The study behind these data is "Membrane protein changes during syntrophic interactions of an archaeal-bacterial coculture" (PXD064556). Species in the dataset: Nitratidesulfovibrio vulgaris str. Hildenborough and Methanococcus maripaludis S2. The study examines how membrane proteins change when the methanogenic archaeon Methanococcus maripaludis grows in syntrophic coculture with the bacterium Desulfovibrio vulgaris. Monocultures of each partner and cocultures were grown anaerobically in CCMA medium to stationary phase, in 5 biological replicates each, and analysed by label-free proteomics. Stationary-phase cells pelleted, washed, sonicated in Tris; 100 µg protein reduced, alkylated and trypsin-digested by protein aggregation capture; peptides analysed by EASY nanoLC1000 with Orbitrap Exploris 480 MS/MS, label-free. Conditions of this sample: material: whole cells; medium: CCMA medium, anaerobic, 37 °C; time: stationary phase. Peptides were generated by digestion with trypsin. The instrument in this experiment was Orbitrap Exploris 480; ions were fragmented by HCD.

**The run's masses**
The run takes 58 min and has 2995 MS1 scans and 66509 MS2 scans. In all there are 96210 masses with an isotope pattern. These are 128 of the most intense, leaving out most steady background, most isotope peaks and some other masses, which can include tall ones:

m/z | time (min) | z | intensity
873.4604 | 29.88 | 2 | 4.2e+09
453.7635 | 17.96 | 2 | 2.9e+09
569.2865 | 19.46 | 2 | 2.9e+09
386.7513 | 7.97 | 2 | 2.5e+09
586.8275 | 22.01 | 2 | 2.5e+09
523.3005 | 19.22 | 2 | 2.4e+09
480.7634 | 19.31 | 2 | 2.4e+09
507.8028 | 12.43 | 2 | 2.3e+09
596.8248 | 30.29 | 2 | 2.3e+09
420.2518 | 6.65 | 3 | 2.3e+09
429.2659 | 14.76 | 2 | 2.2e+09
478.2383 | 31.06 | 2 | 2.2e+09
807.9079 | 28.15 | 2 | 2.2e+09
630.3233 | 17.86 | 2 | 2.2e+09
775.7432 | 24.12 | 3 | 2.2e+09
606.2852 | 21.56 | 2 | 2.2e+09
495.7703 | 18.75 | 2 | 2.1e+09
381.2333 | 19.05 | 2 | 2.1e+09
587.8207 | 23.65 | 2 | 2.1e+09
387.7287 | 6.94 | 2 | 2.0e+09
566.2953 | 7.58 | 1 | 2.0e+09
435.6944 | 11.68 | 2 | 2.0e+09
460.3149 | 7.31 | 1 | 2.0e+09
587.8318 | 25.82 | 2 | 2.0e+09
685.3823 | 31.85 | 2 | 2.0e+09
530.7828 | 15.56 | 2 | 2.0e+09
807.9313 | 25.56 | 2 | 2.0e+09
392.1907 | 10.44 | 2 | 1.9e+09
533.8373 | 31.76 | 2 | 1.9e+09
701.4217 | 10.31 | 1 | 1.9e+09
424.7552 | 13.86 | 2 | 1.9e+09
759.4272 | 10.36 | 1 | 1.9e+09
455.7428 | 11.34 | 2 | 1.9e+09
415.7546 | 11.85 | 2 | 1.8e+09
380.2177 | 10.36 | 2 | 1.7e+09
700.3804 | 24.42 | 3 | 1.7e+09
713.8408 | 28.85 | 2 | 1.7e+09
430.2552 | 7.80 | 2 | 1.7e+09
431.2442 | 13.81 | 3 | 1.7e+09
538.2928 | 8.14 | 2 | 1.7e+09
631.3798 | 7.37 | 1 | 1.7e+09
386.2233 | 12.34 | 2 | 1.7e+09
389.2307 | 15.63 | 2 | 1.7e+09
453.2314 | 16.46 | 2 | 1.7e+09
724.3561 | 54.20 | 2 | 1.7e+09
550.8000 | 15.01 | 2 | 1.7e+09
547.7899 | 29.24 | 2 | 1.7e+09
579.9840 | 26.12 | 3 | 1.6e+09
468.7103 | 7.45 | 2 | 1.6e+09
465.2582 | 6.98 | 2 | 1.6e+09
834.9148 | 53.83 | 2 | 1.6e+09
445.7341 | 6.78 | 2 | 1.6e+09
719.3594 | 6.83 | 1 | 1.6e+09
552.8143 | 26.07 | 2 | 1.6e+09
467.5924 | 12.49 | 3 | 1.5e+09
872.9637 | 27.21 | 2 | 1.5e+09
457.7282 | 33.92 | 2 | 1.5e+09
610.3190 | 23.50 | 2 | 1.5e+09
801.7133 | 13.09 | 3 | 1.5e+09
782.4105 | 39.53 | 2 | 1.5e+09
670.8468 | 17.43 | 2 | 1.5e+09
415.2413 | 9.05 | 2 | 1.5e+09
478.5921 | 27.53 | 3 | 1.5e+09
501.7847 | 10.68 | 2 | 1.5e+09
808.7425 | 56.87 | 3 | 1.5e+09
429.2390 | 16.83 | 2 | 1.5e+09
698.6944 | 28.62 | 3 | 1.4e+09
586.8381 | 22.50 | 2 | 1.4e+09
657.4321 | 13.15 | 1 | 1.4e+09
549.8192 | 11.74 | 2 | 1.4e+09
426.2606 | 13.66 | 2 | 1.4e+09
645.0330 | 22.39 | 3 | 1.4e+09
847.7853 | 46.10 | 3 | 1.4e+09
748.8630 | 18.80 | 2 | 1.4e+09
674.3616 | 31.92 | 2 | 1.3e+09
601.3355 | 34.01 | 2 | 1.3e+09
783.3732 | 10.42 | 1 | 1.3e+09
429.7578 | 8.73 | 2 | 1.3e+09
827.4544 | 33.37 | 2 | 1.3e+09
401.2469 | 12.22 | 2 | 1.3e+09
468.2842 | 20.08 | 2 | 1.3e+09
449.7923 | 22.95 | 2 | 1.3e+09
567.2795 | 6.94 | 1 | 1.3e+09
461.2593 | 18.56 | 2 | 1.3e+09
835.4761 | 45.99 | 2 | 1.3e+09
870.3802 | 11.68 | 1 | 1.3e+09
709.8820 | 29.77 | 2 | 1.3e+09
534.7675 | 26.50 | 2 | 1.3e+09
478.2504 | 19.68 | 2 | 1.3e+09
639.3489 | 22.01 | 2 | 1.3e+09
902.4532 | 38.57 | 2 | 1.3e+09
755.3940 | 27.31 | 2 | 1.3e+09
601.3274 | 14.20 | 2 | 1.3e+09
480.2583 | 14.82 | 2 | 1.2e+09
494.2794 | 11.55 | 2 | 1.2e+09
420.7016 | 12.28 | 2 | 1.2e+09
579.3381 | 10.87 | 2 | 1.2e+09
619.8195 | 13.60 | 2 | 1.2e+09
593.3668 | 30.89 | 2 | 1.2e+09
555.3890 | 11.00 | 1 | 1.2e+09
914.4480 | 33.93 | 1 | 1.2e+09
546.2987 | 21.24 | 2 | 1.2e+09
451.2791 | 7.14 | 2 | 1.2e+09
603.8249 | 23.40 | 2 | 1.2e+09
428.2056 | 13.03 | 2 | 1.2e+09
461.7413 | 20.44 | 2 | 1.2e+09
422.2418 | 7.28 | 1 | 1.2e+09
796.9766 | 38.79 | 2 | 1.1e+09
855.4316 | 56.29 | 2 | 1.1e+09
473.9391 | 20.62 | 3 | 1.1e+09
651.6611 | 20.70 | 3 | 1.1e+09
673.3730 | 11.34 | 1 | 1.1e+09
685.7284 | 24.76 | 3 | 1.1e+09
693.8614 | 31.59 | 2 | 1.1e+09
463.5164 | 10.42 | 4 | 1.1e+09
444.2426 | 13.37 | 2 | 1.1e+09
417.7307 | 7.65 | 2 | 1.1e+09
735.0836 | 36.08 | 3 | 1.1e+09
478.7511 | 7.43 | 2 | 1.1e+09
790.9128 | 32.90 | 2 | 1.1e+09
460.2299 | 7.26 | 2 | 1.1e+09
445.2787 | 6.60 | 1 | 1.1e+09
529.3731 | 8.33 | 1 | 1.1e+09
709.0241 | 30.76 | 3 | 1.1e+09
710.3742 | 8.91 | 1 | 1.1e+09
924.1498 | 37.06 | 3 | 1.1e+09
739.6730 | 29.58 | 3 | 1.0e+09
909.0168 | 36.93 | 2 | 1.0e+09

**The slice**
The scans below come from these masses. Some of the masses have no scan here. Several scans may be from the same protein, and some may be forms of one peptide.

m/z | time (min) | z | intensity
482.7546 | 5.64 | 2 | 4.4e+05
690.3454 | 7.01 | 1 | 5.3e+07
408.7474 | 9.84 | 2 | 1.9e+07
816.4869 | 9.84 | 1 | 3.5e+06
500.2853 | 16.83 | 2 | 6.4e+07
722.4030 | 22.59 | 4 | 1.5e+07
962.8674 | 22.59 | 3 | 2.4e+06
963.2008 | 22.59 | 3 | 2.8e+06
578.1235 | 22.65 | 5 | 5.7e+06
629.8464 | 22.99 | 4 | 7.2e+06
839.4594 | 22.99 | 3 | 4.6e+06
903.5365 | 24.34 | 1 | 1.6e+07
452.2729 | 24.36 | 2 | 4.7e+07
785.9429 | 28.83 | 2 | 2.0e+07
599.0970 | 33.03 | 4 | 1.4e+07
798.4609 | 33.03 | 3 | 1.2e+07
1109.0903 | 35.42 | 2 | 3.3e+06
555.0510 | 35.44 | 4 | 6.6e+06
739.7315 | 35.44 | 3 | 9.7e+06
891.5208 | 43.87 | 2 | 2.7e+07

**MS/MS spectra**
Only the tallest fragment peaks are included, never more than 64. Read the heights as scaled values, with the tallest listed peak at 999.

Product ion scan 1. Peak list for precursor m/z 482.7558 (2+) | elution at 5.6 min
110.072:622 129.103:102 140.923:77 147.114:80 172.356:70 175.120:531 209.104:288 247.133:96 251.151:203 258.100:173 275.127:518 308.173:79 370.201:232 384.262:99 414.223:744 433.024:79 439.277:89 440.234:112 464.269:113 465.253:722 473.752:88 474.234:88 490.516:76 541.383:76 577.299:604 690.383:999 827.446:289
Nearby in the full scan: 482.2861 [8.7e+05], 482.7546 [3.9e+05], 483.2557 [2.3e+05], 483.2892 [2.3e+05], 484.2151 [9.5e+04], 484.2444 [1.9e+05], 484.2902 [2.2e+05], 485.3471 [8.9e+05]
What each peak is:
110.07 immonium H
175.12 y1
247.13 a2
251.15 int. HL
275.13 b2
370.20 b3-H2O
414.22 y6++
440.23 y3
473.75 precursor-H2O++
577.30 y4
690.38 y5
827.45 y6
Best match: HHLHQHR (0.99)

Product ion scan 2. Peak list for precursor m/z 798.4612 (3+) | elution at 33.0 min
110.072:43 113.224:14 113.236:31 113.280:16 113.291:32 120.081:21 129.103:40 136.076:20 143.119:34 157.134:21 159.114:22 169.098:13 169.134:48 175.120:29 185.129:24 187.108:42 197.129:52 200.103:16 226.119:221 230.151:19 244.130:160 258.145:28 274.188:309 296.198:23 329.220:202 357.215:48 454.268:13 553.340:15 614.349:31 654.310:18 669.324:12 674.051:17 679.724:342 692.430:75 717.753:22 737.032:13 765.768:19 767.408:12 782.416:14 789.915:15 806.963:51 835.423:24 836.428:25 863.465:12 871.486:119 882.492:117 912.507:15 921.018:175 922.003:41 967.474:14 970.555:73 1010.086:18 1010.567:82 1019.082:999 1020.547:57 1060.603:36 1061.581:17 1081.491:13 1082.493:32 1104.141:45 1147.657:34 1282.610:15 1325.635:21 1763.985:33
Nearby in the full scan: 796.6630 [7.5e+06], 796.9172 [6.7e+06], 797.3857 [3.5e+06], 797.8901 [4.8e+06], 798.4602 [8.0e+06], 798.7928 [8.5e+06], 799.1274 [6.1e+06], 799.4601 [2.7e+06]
What each peak is:
159.11 a2
169.10 b2-H2O
169.13 int. PV-CO
175.12 y1
187.11 b2
197.13 int. PV
226.12 b3-H2O
244.13 b3
258.15 int. SGL
274.19 y2
296.20 int. PVV
329.22 a4
357.22 b4
454.27 b5
553.34 b6
654.31 int. PVVEND
692.43 y12++
806.96 y14++
871.49 y15++
912.51 y16-NH3++
921.02 y16++
970.56 y17++
1010.57 y18-NH3++
1019.08 y18++
1060.60 b20++
1104.14 y20++
1147.66 y21++
Best match: VSGLPVVENDKLVGILTNRDVR (0.99)

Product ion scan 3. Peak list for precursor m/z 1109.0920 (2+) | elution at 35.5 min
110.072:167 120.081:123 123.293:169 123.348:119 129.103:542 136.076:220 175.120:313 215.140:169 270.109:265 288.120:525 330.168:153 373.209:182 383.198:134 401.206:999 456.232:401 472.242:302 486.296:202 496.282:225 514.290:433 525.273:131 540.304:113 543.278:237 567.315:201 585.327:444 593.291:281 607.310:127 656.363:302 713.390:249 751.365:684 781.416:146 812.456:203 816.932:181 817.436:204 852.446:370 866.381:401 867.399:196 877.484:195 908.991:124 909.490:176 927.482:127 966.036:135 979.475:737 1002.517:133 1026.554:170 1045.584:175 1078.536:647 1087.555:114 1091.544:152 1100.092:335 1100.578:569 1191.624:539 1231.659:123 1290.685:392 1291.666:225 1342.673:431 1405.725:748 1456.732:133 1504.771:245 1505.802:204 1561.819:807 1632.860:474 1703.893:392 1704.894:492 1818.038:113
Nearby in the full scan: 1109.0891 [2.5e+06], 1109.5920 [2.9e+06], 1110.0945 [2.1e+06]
What each peak is:
110.07 immonium H
175.12 y1
270.11 b3-H2O
288.12 b3
330.17 int. SEL
373.21 a4
383.20 b4-H2O
401.21 b4
456.23 y4
486.30 a5
496.28 b5-H2O
514.29 b5
567.32 b6-H2O
585.33 b6
593.29 y5
656.36 b7
713.39 b8
751.37 y7
781.42 y15++
812.46 b9
816.93 y16++
817.44 y16++ isotope
852.45 y17++
866.38 y8
908.99 y18++
909.49 y18++ isotope
927.48 b10
979.48 y9
1026.55 b11
1078.54 y10
1100.09 precursor-H2O++
1100.58 precursor-NH3++
1191.62 y11
1290.69 y12
1405.73 y13
1504.77 y14
1561.82 y15
1632.86 y16
1703.89 y17
1704.89 y17 isotope
Best match: ASELIAAGVDVLVLDSAHGHSR (0.99)

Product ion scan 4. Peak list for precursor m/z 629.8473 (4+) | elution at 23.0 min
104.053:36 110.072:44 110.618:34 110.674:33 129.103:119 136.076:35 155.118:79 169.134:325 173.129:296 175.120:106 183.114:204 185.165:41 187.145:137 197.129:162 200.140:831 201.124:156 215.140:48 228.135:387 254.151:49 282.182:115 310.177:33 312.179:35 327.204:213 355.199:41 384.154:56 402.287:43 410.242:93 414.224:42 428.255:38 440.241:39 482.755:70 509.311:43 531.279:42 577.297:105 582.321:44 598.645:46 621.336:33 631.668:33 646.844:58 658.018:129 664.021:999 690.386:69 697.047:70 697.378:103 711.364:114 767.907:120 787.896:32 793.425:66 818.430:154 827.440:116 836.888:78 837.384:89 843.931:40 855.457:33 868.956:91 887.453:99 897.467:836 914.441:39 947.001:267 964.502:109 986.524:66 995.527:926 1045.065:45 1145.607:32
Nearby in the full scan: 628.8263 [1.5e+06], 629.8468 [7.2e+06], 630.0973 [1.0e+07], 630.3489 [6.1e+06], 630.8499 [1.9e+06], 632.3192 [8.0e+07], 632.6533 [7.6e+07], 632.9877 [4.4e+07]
Compared with scan 1, the neutral mass is about 1551.86 Da heavier. Shared peaks include that scan's y1, y3, y4, y5, y6 and y6++.
What each peak is:
110.07 immonium H
169.13 int. VP-CO
173.13 int. VT-CO
175.12 y1
183.11 int. VT-H2O
187.15 int. TL-CO
197.13 int. VP
200.14 a2
201.12 int. VT
215.14 int. TL
228.14 b2
254.15 int. PVG
310.18 b3-NH3
312.18 y2
327.20 b3
355.20 int. PVGT
410.24 b4-H2O
414.22 y6++
428.26 b4
440.24 y3
482.76 y7++
509.31 b5-H2O
577.30 y4
582.32 y9++
598.65 y15+++
631.67 y16+++
646.84 y10++
664.02 y17+++
690.39 y5
697.05 y18+++
697.38 y18+++ isotope
711.36 y11++
767.91 y12++
818.43 y13++
827.44 y6
868.96 y14++
897.47 y15++
947.00 y16++
964.50 y7
986.52 y17-H2O++
995.53 y17++
1045.07 y18++
Best match: NLVTVPVGTTLEEAKHHLHQHR (0.99)

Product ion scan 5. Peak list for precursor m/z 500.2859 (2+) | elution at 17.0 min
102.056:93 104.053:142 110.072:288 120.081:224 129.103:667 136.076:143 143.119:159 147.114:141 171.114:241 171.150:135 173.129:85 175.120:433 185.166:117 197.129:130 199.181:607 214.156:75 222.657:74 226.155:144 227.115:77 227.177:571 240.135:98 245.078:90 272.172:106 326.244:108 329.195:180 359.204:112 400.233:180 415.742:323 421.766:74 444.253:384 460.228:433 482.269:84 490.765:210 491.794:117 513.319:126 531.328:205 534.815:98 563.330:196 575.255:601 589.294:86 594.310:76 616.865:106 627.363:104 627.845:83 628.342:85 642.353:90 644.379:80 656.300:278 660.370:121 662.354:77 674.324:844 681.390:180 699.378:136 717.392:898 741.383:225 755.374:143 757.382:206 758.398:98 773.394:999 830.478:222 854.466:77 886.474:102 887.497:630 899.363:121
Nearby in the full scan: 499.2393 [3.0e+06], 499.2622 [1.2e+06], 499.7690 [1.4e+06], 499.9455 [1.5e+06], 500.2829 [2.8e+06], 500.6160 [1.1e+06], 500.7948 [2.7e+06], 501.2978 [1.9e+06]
What each peak is:
175.12 y1
199.18 a2
227.18 b2
326.24 b3
460.23 y4
575.26 y5
674.32 y6
755.37 y7-H2O
773.39 y7
886.47 y8
Best match: LLVVDGNNR (0.99)
Looks chimeric with: LGLGEIRDK, 2+, precursor 500.80. Ions: y1 147.11, b2 171.11, y4 531.33, y5 660.37, y6 717.39, y7 830.48, y8 887.50

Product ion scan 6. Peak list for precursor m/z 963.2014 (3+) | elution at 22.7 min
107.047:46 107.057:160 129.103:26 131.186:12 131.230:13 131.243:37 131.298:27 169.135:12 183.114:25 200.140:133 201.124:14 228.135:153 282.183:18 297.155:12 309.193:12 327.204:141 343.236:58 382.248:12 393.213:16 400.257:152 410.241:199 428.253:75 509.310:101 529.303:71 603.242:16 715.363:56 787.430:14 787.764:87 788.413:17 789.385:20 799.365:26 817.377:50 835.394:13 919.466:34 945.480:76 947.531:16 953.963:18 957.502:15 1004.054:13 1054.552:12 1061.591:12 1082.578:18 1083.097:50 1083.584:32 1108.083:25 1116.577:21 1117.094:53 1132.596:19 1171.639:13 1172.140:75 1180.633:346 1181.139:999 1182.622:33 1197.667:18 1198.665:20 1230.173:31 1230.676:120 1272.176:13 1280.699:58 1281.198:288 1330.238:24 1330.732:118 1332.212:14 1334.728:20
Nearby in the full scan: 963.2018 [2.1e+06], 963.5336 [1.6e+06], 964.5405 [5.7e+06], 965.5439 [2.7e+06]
What each peak is:
129.10 y1-H2O
200.14 a2
228.14 b2
309.19 b3-H2O
327.20 b3
400.26 a4
410.24 b4-H2O
428.25 b4
509.31 b5-H2O
947.53 y7
1082.58 y18++
1171.64 b21++
1172.14 b21++ isotope
1180.63 y20++
1181.14 y20++ isotope
1197.67 y9
1198.67 y9 isotope
1230.17 y21++
1230.68 y21++ isotope
1272.18 y22-NH3++
1280.70 y22++
1281.20 y22++ isotope
1330.24 y23++
1330.73 y23++ isotope
1334.73 y10
Best match: NLVTVPVGTTLEEAKHHLHQHRIEK as its M+1 isotope (0.90)

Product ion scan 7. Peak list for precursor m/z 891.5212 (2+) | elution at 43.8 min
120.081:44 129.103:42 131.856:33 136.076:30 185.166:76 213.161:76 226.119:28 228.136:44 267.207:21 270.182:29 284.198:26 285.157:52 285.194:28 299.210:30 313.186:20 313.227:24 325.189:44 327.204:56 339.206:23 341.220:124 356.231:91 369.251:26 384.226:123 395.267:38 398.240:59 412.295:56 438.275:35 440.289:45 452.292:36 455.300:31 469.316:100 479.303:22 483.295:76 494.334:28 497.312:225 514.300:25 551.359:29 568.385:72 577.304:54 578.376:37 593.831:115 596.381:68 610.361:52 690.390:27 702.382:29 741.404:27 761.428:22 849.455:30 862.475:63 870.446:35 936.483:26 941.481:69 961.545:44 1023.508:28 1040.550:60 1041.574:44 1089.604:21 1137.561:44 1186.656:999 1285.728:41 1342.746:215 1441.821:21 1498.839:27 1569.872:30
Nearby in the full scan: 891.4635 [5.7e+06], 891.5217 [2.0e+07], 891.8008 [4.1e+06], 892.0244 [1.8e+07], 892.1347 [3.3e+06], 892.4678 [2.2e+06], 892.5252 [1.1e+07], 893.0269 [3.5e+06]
What each peak is:
129.10 y1-H2O
185.17 a2
213.16 b2
226.12 int. PQ
228.14 int. QV
284.20 b3
285.16 int. AGVG
299.21 y3-H2O
313.23 a4
325.19 int. VPQ
327.20 int. VAGV
341.22 b4
412.30 a5
440.29 b5
469.32 a6
479.30 b6-H2O
497.31 b6
568.39 a7
577.30 y5
593.83 y11++
596.38 b7
610.36 int. PQVTAI
690.39 y6
741.40 y15-NH3++
761.43 y7
862.48 y8
961.55 y9
1089.60 y10
1186.66 y11
1285.73 y12
1342.75 y13
1441.82 y14
1498.84 y15
1569.87 y16
Best match: IVAGVGVPQVTAIMEAVK (0.99)
Looks chimeric with: FANISKENIYEILNSSFSTPEIR, 3+, precursor 891.46. Ions: y4 514.30, y6 702.38, y7 849.46, y8 936.48, y10 1137.56

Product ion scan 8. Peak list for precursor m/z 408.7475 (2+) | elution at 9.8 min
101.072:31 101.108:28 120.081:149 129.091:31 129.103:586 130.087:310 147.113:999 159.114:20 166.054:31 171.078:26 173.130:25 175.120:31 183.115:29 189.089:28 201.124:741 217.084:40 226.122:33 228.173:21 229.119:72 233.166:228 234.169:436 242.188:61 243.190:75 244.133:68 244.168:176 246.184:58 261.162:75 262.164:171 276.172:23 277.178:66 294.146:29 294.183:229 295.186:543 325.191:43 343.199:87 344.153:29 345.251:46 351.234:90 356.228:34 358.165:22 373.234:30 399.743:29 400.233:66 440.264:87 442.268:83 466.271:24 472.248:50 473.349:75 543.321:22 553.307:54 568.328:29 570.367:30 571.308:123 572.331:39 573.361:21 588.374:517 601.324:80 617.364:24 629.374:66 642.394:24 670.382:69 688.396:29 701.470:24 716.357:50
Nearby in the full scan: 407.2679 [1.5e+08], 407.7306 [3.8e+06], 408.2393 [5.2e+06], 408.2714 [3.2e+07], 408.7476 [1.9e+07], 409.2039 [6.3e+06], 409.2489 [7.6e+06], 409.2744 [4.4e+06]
What each peak is:
101.11 immonium K
129.10 y1-H2O
130.09 y1-NH3
147.11 y1
201.12 a2
228.17 y2-H2O
229.12 b2
244.13 int. DK
246.18 y2
343.20 int. DKV
345.25 y3
351.23 y6++
399.74 precursor-H2O++
400.23 precursor-NH3++
442.27 int. DKVV
472.25 b4
473.35 y4
543.32 a5
553.31 b5-H2O
570.37 y5-H2O
571.31 b5
588.37 y5
670.38 b6
Best match: DIDKVVK (0.99)

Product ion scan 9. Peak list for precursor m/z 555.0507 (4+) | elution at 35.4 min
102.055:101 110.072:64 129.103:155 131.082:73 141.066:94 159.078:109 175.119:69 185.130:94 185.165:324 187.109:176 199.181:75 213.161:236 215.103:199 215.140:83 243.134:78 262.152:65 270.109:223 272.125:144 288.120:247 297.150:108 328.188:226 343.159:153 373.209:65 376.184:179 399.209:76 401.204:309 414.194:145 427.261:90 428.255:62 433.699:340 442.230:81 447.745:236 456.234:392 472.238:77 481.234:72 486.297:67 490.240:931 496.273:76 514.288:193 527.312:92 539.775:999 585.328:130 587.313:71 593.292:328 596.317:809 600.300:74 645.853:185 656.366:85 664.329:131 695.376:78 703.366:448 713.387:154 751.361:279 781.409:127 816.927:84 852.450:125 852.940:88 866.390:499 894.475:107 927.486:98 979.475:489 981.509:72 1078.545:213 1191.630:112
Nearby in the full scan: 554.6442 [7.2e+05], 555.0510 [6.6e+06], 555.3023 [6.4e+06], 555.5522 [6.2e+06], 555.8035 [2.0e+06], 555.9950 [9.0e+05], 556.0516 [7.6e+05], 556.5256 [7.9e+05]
The same neutral mass as scan 3, at another charge and at about the same time. Shared peaks include that scan's y7, y8, y9, y10, y11, y15++, y16++ and y17++.
What each peak is:
102.06 immonium E
110.07 immonium H
131.08 a2
141.07 b2-H2O
159.08 b2
175.12 y1
185.13 int. IA
185.17 int. VL-CO
187.11 int. VD-CO
213.16 int. VL
215.10 int. VD
215.14 int. EL-CO
243.13 int. EL
262.15 y2
270.11 b3-H2O
272.13 int. GVD
288.12 b3
297.15 y5++
328.19 int. DVL
373.21 a4
376.18 y7++
399.21 y3
401.20 b4
433.70 y8++
456.23 y4
481.23 y9-H2O++
486.30 a5
490.24 y9++
496.27 b5-H2O
514.29 b5
539.78 y10++
585.33 b6
587.31 y11-H2O++
593.29 y5
596.32 y11++
645.85 y12++
656.37 b7
664.33 y6
695.38 b8-H2O
703.37 y13++
713.39 b8
751.36 y7
781.41 y15++
816.93 y16++
852.45 y17++
866.39 y8
927.49 b10
979.48 y9
1078.55 y10
1191.63 y11
Best match: ASELIAAGVDVLVLDSAHGHSR (0.99)

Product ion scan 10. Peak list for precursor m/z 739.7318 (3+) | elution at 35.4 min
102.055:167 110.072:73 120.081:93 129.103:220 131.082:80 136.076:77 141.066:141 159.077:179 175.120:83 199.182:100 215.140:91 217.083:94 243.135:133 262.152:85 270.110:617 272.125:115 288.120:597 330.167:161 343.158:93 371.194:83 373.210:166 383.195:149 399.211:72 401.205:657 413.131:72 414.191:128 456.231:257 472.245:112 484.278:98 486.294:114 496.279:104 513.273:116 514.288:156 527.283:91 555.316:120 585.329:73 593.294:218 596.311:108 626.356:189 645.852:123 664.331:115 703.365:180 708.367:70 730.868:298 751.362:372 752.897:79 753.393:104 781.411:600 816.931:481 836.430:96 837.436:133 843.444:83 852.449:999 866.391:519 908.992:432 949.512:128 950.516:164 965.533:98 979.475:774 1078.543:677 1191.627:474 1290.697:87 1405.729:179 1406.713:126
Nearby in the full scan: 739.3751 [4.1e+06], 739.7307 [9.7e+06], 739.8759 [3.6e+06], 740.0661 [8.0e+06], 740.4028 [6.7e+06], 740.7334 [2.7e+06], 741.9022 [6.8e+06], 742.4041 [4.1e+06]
The same neutral mass as scan 9, in a different charge state and at about the same time. Recurring here: scan 9's y9, y10, y11, y12++, y13++, y15++, y16++ and y17++.
What each peak is:
102.06 immonium E
110.07 immonium H
131.08 a2
141.07 b2-H2O
159.08 b2
175.12 y1
215.14 int. EL-CO
217.08 int. SE
243.14 int. EL
262.15 y2
270.11 b3-H2O
272.13 int. GVD
288.12 b3
330.17 int. SEL
371.19 int. GVDV
373.21 a4
383.20 b4-H2O
399.21 y3
401.21 b4
456.23 y4
486.29 a5
496.28 b5-H2O
514.29 b5
585.33 b6
593.29 y5
645.85 y12++
664.33 y6
703.37 y13++
751.36 y7
752.90 y14++
753.39 y14++ isotope
781.41 y15++
816.93 y16++
843.44 y17-H2O++
852.45 y17++
866.39 y8
908.99 y18++
965.53 y19++
979.48 y9
1078.54 y10
1191.63 y11
1290.70 y12
1405.73 y13
Best match: ASELIAAGVDVLVLDSAHGHSR (0.99)

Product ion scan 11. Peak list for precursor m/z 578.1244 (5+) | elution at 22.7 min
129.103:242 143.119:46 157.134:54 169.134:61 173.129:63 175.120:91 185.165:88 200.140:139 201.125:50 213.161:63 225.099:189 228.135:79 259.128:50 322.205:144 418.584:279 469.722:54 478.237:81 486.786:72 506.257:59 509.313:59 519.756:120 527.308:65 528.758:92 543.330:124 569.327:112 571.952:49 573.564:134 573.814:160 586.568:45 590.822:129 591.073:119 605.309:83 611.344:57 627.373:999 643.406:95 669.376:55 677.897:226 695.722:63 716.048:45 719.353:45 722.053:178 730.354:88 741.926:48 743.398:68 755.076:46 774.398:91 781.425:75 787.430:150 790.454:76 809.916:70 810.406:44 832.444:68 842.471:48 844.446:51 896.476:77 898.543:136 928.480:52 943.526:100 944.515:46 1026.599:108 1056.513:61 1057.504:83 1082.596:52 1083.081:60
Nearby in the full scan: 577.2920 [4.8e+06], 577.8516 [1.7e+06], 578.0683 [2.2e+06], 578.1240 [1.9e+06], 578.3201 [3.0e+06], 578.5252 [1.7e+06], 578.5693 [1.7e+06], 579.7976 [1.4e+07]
Compared with scan 4, this peptide measures about 370.23 Da heavier. Recurring here: scan 4's b2. Shifted by that mass, divided by the ion's charge: scan 4's y11++ to 896.48 (y14++ here), y15+++ to 722.05 (y18+++ here), y16+++ to 755.08 (y19+++ here), y17+++ to 787.43 (y20+++ here).
What each peak is:
129.10 y1-H2O
200.14 a2
228.14 b2
259.13 y2-NH3
509.31 b5-H2O
590.82 y9-NH3++
722.05 y18+++
755.08 y19+++
781.43 b21+++
787.43 y20+++
896.48 y14++
Best match: NLVTVPVGTTLEEAKHHLHQHRIEK (0.90)

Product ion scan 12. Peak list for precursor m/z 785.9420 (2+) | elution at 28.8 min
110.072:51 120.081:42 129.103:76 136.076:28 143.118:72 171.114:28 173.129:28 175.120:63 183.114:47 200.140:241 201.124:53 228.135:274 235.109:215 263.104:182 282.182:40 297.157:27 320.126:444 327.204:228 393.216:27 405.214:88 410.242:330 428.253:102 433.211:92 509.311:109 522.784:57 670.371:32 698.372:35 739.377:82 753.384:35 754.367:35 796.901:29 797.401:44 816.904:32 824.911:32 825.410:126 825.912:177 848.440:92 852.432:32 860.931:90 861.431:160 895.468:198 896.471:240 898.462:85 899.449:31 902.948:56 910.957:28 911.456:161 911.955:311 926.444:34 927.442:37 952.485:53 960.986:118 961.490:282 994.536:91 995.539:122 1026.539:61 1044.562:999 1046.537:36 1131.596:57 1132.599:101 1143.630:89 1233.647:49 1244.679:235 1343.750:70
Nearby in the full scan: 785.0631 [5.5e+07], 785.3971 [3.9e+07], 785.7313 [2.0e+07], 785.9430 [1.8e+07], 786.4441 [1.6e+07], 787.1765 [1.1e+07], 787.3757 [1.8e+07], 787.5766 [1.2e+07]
Relative to scan 4, the neutral mass is about 945.49 Da lighter. Shared peaks include scan 4's b2, b3 and b4. Moved by the same mass, divided by the ion's charge: that scan's y17++ to 522.78 (y10++ here).
What each peak is:
129.10 y1-H2O
200.14 a2
201.12 y2-NH3
228.14 b2
327.20 b3
410.24 b4-H2O
428.25 b4
509.31 b5-H2O
522.78 y10++
848.44 y8
1044.56 y10
1143.63 y11
1244.68 y12
1343.75 y13
Best match: NLVTVPVGTTLEEAK (0.90)
Looks chimeric with: DFGIVTAGSGNTTHVGVSYNSLR, 3+, precursor 784.73. Ions: y1 175.12, b2 263.10, b3 320.13, b4 433.21, y6 739.38, y8 895.47, y9 994.54, y10 1131.60

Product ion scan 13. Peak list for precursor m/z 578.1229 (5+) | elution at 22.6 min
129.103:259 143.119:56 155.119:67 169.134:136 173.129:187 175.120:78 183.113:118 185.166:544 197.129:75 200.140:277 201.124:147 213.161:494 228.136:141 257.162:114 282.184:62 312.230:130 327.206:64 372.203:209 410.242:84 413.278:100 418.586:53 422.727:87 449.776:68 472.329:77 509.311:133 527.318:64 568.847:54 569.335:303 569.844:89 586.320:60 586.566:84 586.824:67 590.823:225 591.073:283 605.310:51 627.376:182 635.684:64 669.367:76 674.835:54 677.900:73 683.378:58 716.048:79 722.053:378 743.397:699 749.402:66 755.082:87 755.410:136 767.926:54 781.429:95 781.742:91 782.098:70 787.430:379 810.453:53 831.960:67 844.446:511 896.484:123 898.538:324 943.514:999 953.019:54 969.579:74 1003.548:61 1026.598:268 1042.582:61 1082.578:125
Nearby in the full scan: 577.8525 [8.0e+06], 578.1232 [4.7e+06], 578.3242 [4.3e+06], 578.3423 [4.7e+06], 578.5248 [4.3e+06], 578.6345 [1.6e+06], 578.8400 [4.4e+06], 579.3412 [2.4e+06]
Same precursor as scan 11 and at about the same time. Recurring here: scan 11's b2, b21+++, y14++, y18+++, y19+++ and y20+++.
What each peak is:
129.10 y1-H2O
200.14 a2
228.14 b2
327.21 b3
410.24 b4-H2O
413.28 int. LVTV
509.31 b5-H2O
527.32 b5
569.34 int. PVGTTL
590.82 y9-NH3++
635.68 y15+++
669.37 y16+++
722.05 y18+++
755.08 y19+++
755.41 y19+++ isotope
767.93 b15-H2O++
781.43 b21+++
787.43 y20+++
810.45 y6
831.96 y13++
896.48 y14++
953.02 y15++
1003.55 y16++
1082.58 y18++
Best match: NLVTVPVGTTLEEAKHHLHQHRIEK (0.90)
Looks chimeric with: KGAPLTDLALR, 2+, precursor 577.85. Ions: y1 175.12, b3 257.16, y4 472.33, b7 683.38, y8 898.54, y9 969.58, y10 1026.60

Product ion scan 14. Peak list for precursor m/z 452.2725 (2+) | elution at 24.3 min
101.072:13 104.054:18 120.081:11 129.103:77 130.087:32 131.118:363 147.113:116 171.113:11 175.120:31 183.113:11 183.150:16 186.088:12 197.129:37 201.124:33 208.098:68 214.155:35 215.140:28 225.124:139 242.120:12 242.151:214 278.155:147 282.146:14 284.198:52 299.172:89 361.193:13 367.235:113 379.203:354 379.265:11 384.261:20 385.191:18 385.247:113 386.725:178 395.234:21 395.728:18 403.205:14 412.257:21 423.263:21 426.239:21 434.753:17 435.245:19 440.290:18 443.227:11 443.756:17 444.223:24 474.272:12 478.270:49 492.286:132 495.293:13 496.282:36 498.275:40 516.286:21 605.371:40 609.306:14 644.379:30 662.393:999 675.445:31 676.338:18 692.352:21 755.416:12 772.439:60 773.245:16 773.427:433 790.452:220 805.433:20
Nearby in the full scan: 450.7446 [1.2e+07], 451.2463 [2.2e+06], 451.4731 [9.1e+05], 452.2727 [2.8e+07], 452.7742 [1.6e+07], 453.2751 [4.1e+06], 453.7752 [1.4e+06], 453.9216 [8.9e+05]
What each peak is:
101.07 immonium Q
104.05 immonium M
129.10 y1-H2O
130.09 y1-NH3
147.11 y1
171.11 int. GL
186.09 int. QG
197.13 int. IT-H2O
214.16 a2
215.14 int. IT
225.12 b2-NH3
242.15 b2
278.16 y2
282.15 b3-NH3
284.20 int. GLI
299.17 b3
361.19 y3-H2O
379.20 y3
384.26 a4
385.25 int. GLIT
386.73 y7-H2O++
395.23 b4-NH3
395.73 y7++
412.26 b4
443.76 precursor-NH3++
474.27 y4-H2O
492.29 y4
605.37 y5
644.38 y6-H2O
662.39 y6
772.44 y7-H2O
773.43 y7-NH3
790.45 y7
Best match: LQGLITMK (0.99)

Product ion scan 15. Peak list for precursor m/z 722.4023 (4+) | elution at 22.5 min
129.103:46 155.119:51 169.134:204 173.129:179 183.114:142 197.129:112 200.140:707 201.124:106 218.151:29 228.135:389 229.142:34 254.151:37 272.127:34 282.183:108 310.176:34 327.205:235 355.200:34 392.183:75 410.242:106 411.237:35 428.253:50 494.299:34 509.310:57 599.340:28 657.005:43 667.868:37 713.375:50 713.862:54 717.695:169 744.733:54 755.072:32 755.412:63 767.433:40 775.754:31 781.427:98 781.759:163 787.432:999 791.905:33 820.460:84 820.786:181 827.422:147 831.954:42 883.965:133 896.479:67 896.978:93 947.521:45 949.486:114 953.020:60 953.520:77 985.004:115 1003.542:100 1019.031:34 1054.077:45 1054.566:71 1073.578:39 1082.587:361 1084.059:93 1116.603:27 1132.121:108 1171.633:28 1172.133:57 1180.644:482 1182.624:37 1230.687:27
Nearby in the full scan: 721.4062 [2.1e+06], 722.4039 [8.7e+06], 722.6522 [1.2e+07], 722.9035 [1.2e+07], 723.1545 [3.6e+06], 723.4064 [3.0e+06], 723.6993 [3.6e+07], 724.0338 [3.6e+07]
The same neutral mass as scan 13, at another charge and at about the same time. Recurring here: that scan's b21+++, y13++, y14++, y15++, y16++, y18++, y19+++ and y20+++.
What each peak is:
129.10 y1-H2O
169.13 int. VP-CO
173.13 int. VT-CO
183.11 int. VT-H2O
197.13 int. VP
200.14 a2
201.12 int. VT
228.14 b2
254.15 int. PVG
310.18 b3-NH3
327.21 b3
355.20 int. PVGT
410.24 b4-H2O
428.25 b4
509.31 b5-H2O
599.34 y9++
667.87 y10++
755.07 y19+++
755.41 y19+++ isotope
767.43 y12++
781.43 b21+++
781.76 b21+++ isotope
787.43 y20+++
820.46 y21+++
831.95 y13++
896.48 y14++
896.98 y14++ isotope
947.52 y7
953.02 y15++
953.52 y15++ isotope
1003.54 y16++
1054.08 y17++
1073.58 y18-H2O++
1082.59 y18++
1132.12 y19++
1171.63 b21++
1172.13 y20-NH3++
1180.64 y20++
Best match: NLVTVPVGTTLEEAKHHLHQHRIEK (0.99)

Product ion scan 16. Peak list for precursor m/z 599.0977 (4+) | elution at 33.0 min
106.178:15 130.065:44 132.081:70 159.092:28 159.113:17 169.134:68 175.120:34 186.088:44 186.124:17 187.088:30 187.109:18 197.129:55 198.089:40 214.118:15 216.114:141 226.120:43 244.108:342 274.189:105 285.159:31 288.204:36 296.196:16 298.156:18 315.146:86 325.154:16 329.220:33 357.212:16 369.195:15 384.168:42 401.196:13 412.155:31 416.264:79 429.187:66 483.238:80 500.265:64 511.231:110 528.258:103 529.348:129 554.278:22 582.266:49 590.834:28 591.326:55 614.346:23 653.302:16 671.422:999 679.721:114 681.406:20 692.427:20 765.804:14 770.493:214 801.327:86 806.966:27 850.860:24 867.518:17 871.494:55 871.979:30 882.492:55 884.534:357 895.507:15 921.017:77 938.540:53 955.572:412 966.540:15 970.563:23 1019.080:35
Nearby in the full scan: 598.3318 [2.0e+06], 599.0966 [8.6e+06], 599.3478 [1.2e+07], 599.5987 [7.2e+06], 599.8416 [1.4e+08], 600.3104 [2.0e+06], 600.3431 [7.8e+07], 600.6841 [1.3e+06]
Same neutral mass as scan 2, at another charge and at about the same time. The peaks in common include scan 2's y1, y2, y12++, y14++, y15++, y16++, y17++ and y18++.
What each peak is:
159.11 a2
175.12 y1
187.11 b2
226.12 b3-H2O
274.19 y2
329.22 a4
357.21 b4
614.35 y16+++
679.72 y18+++
692.43 y12++
806.97 y14++
871.49 y15++
921.02 y16++
970.56 y17++
1019.08 y18++
Best match: VSGLPVVENDKLVGILTNRDVR (0.90)
Looks chimeric with: GWANVAALQLR, 2+, precursor 599.84. Ions: b2 244.11, y2 288.20, b3 315.15, y3 416.26, b4 429.19, b5 528.26, y4 529.35, y6 671.42, y7 770.49, y8 884.53, y9 955.57

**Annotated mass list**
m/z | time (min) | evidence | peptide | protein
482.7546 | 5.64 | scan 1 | HHLHQHR | guaB
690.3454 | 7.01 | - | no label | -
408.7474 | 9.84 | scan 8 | DIDKVVK | guaB
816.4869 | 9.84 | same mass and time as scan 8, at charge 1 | DIDKVVK | guaB
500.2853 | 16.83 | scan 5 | LLVVDGNNR | guaB
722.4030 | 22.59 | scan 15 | NLVTVPVGTTLEEAKHHLHQHRIEK | guaB
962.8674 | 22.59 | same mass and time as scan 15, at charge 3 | NLVTVPVGTTLEEAKHHLHQHRIEK | guaB
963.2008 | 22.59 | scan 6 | NLVTVPVGTTLEEAKHHLHQHRIEK as its M+1 isotope | guaB
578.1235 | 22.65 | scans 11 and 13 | NLVTVPVGTTLEEAKHHLHQHRIEK | guaB
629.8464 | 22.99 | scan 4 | NLVTVPVGTTLEEAKHHLHQHR | guaB
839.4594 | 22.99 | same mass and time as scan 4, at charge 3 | NLVTVPVGTTLEEAKHHLHQHR | guaB
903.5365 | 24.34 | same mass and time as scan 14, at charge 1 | LQGLITMK | guaB
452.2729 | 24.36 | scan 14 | LQGLITMK | guaB
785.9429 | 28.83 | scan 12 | NLVTVPVGTTLEEAK | guaB
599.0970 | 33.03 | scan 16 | VSGLPVVENDKLVGILTNRDVR | guaB
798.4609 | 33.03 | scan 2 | VSGLPVVENDKLVGILTNRDVR | guaB
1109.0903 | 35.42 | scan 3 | ASELIAAGVDVLVLDSAHGHSR | guaB
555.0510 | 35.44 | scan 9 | ASELIAAGVDVLVLDSAHGHSR | guaB
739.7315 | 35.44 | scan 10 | ASELIAAGVDVLVLDSAHGHSR | guaB
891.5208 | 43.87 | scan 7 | IVAGVGVPQVTAIMEAVK | guaB

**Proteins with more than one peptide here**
- Scans 1, 2, 3, 4, 5, 6, 7, 8, 9, 10, 11, 12, 13, 14, 15 and 16: 10 peptides of Inosine-5'-monophosphate dehydrogenase (guaB, Q72D85, Nitratidesulfovibrio vulgaris). These scans cover residues 118-139, 157-205, 233-254 and 308-325 of its 485 residues.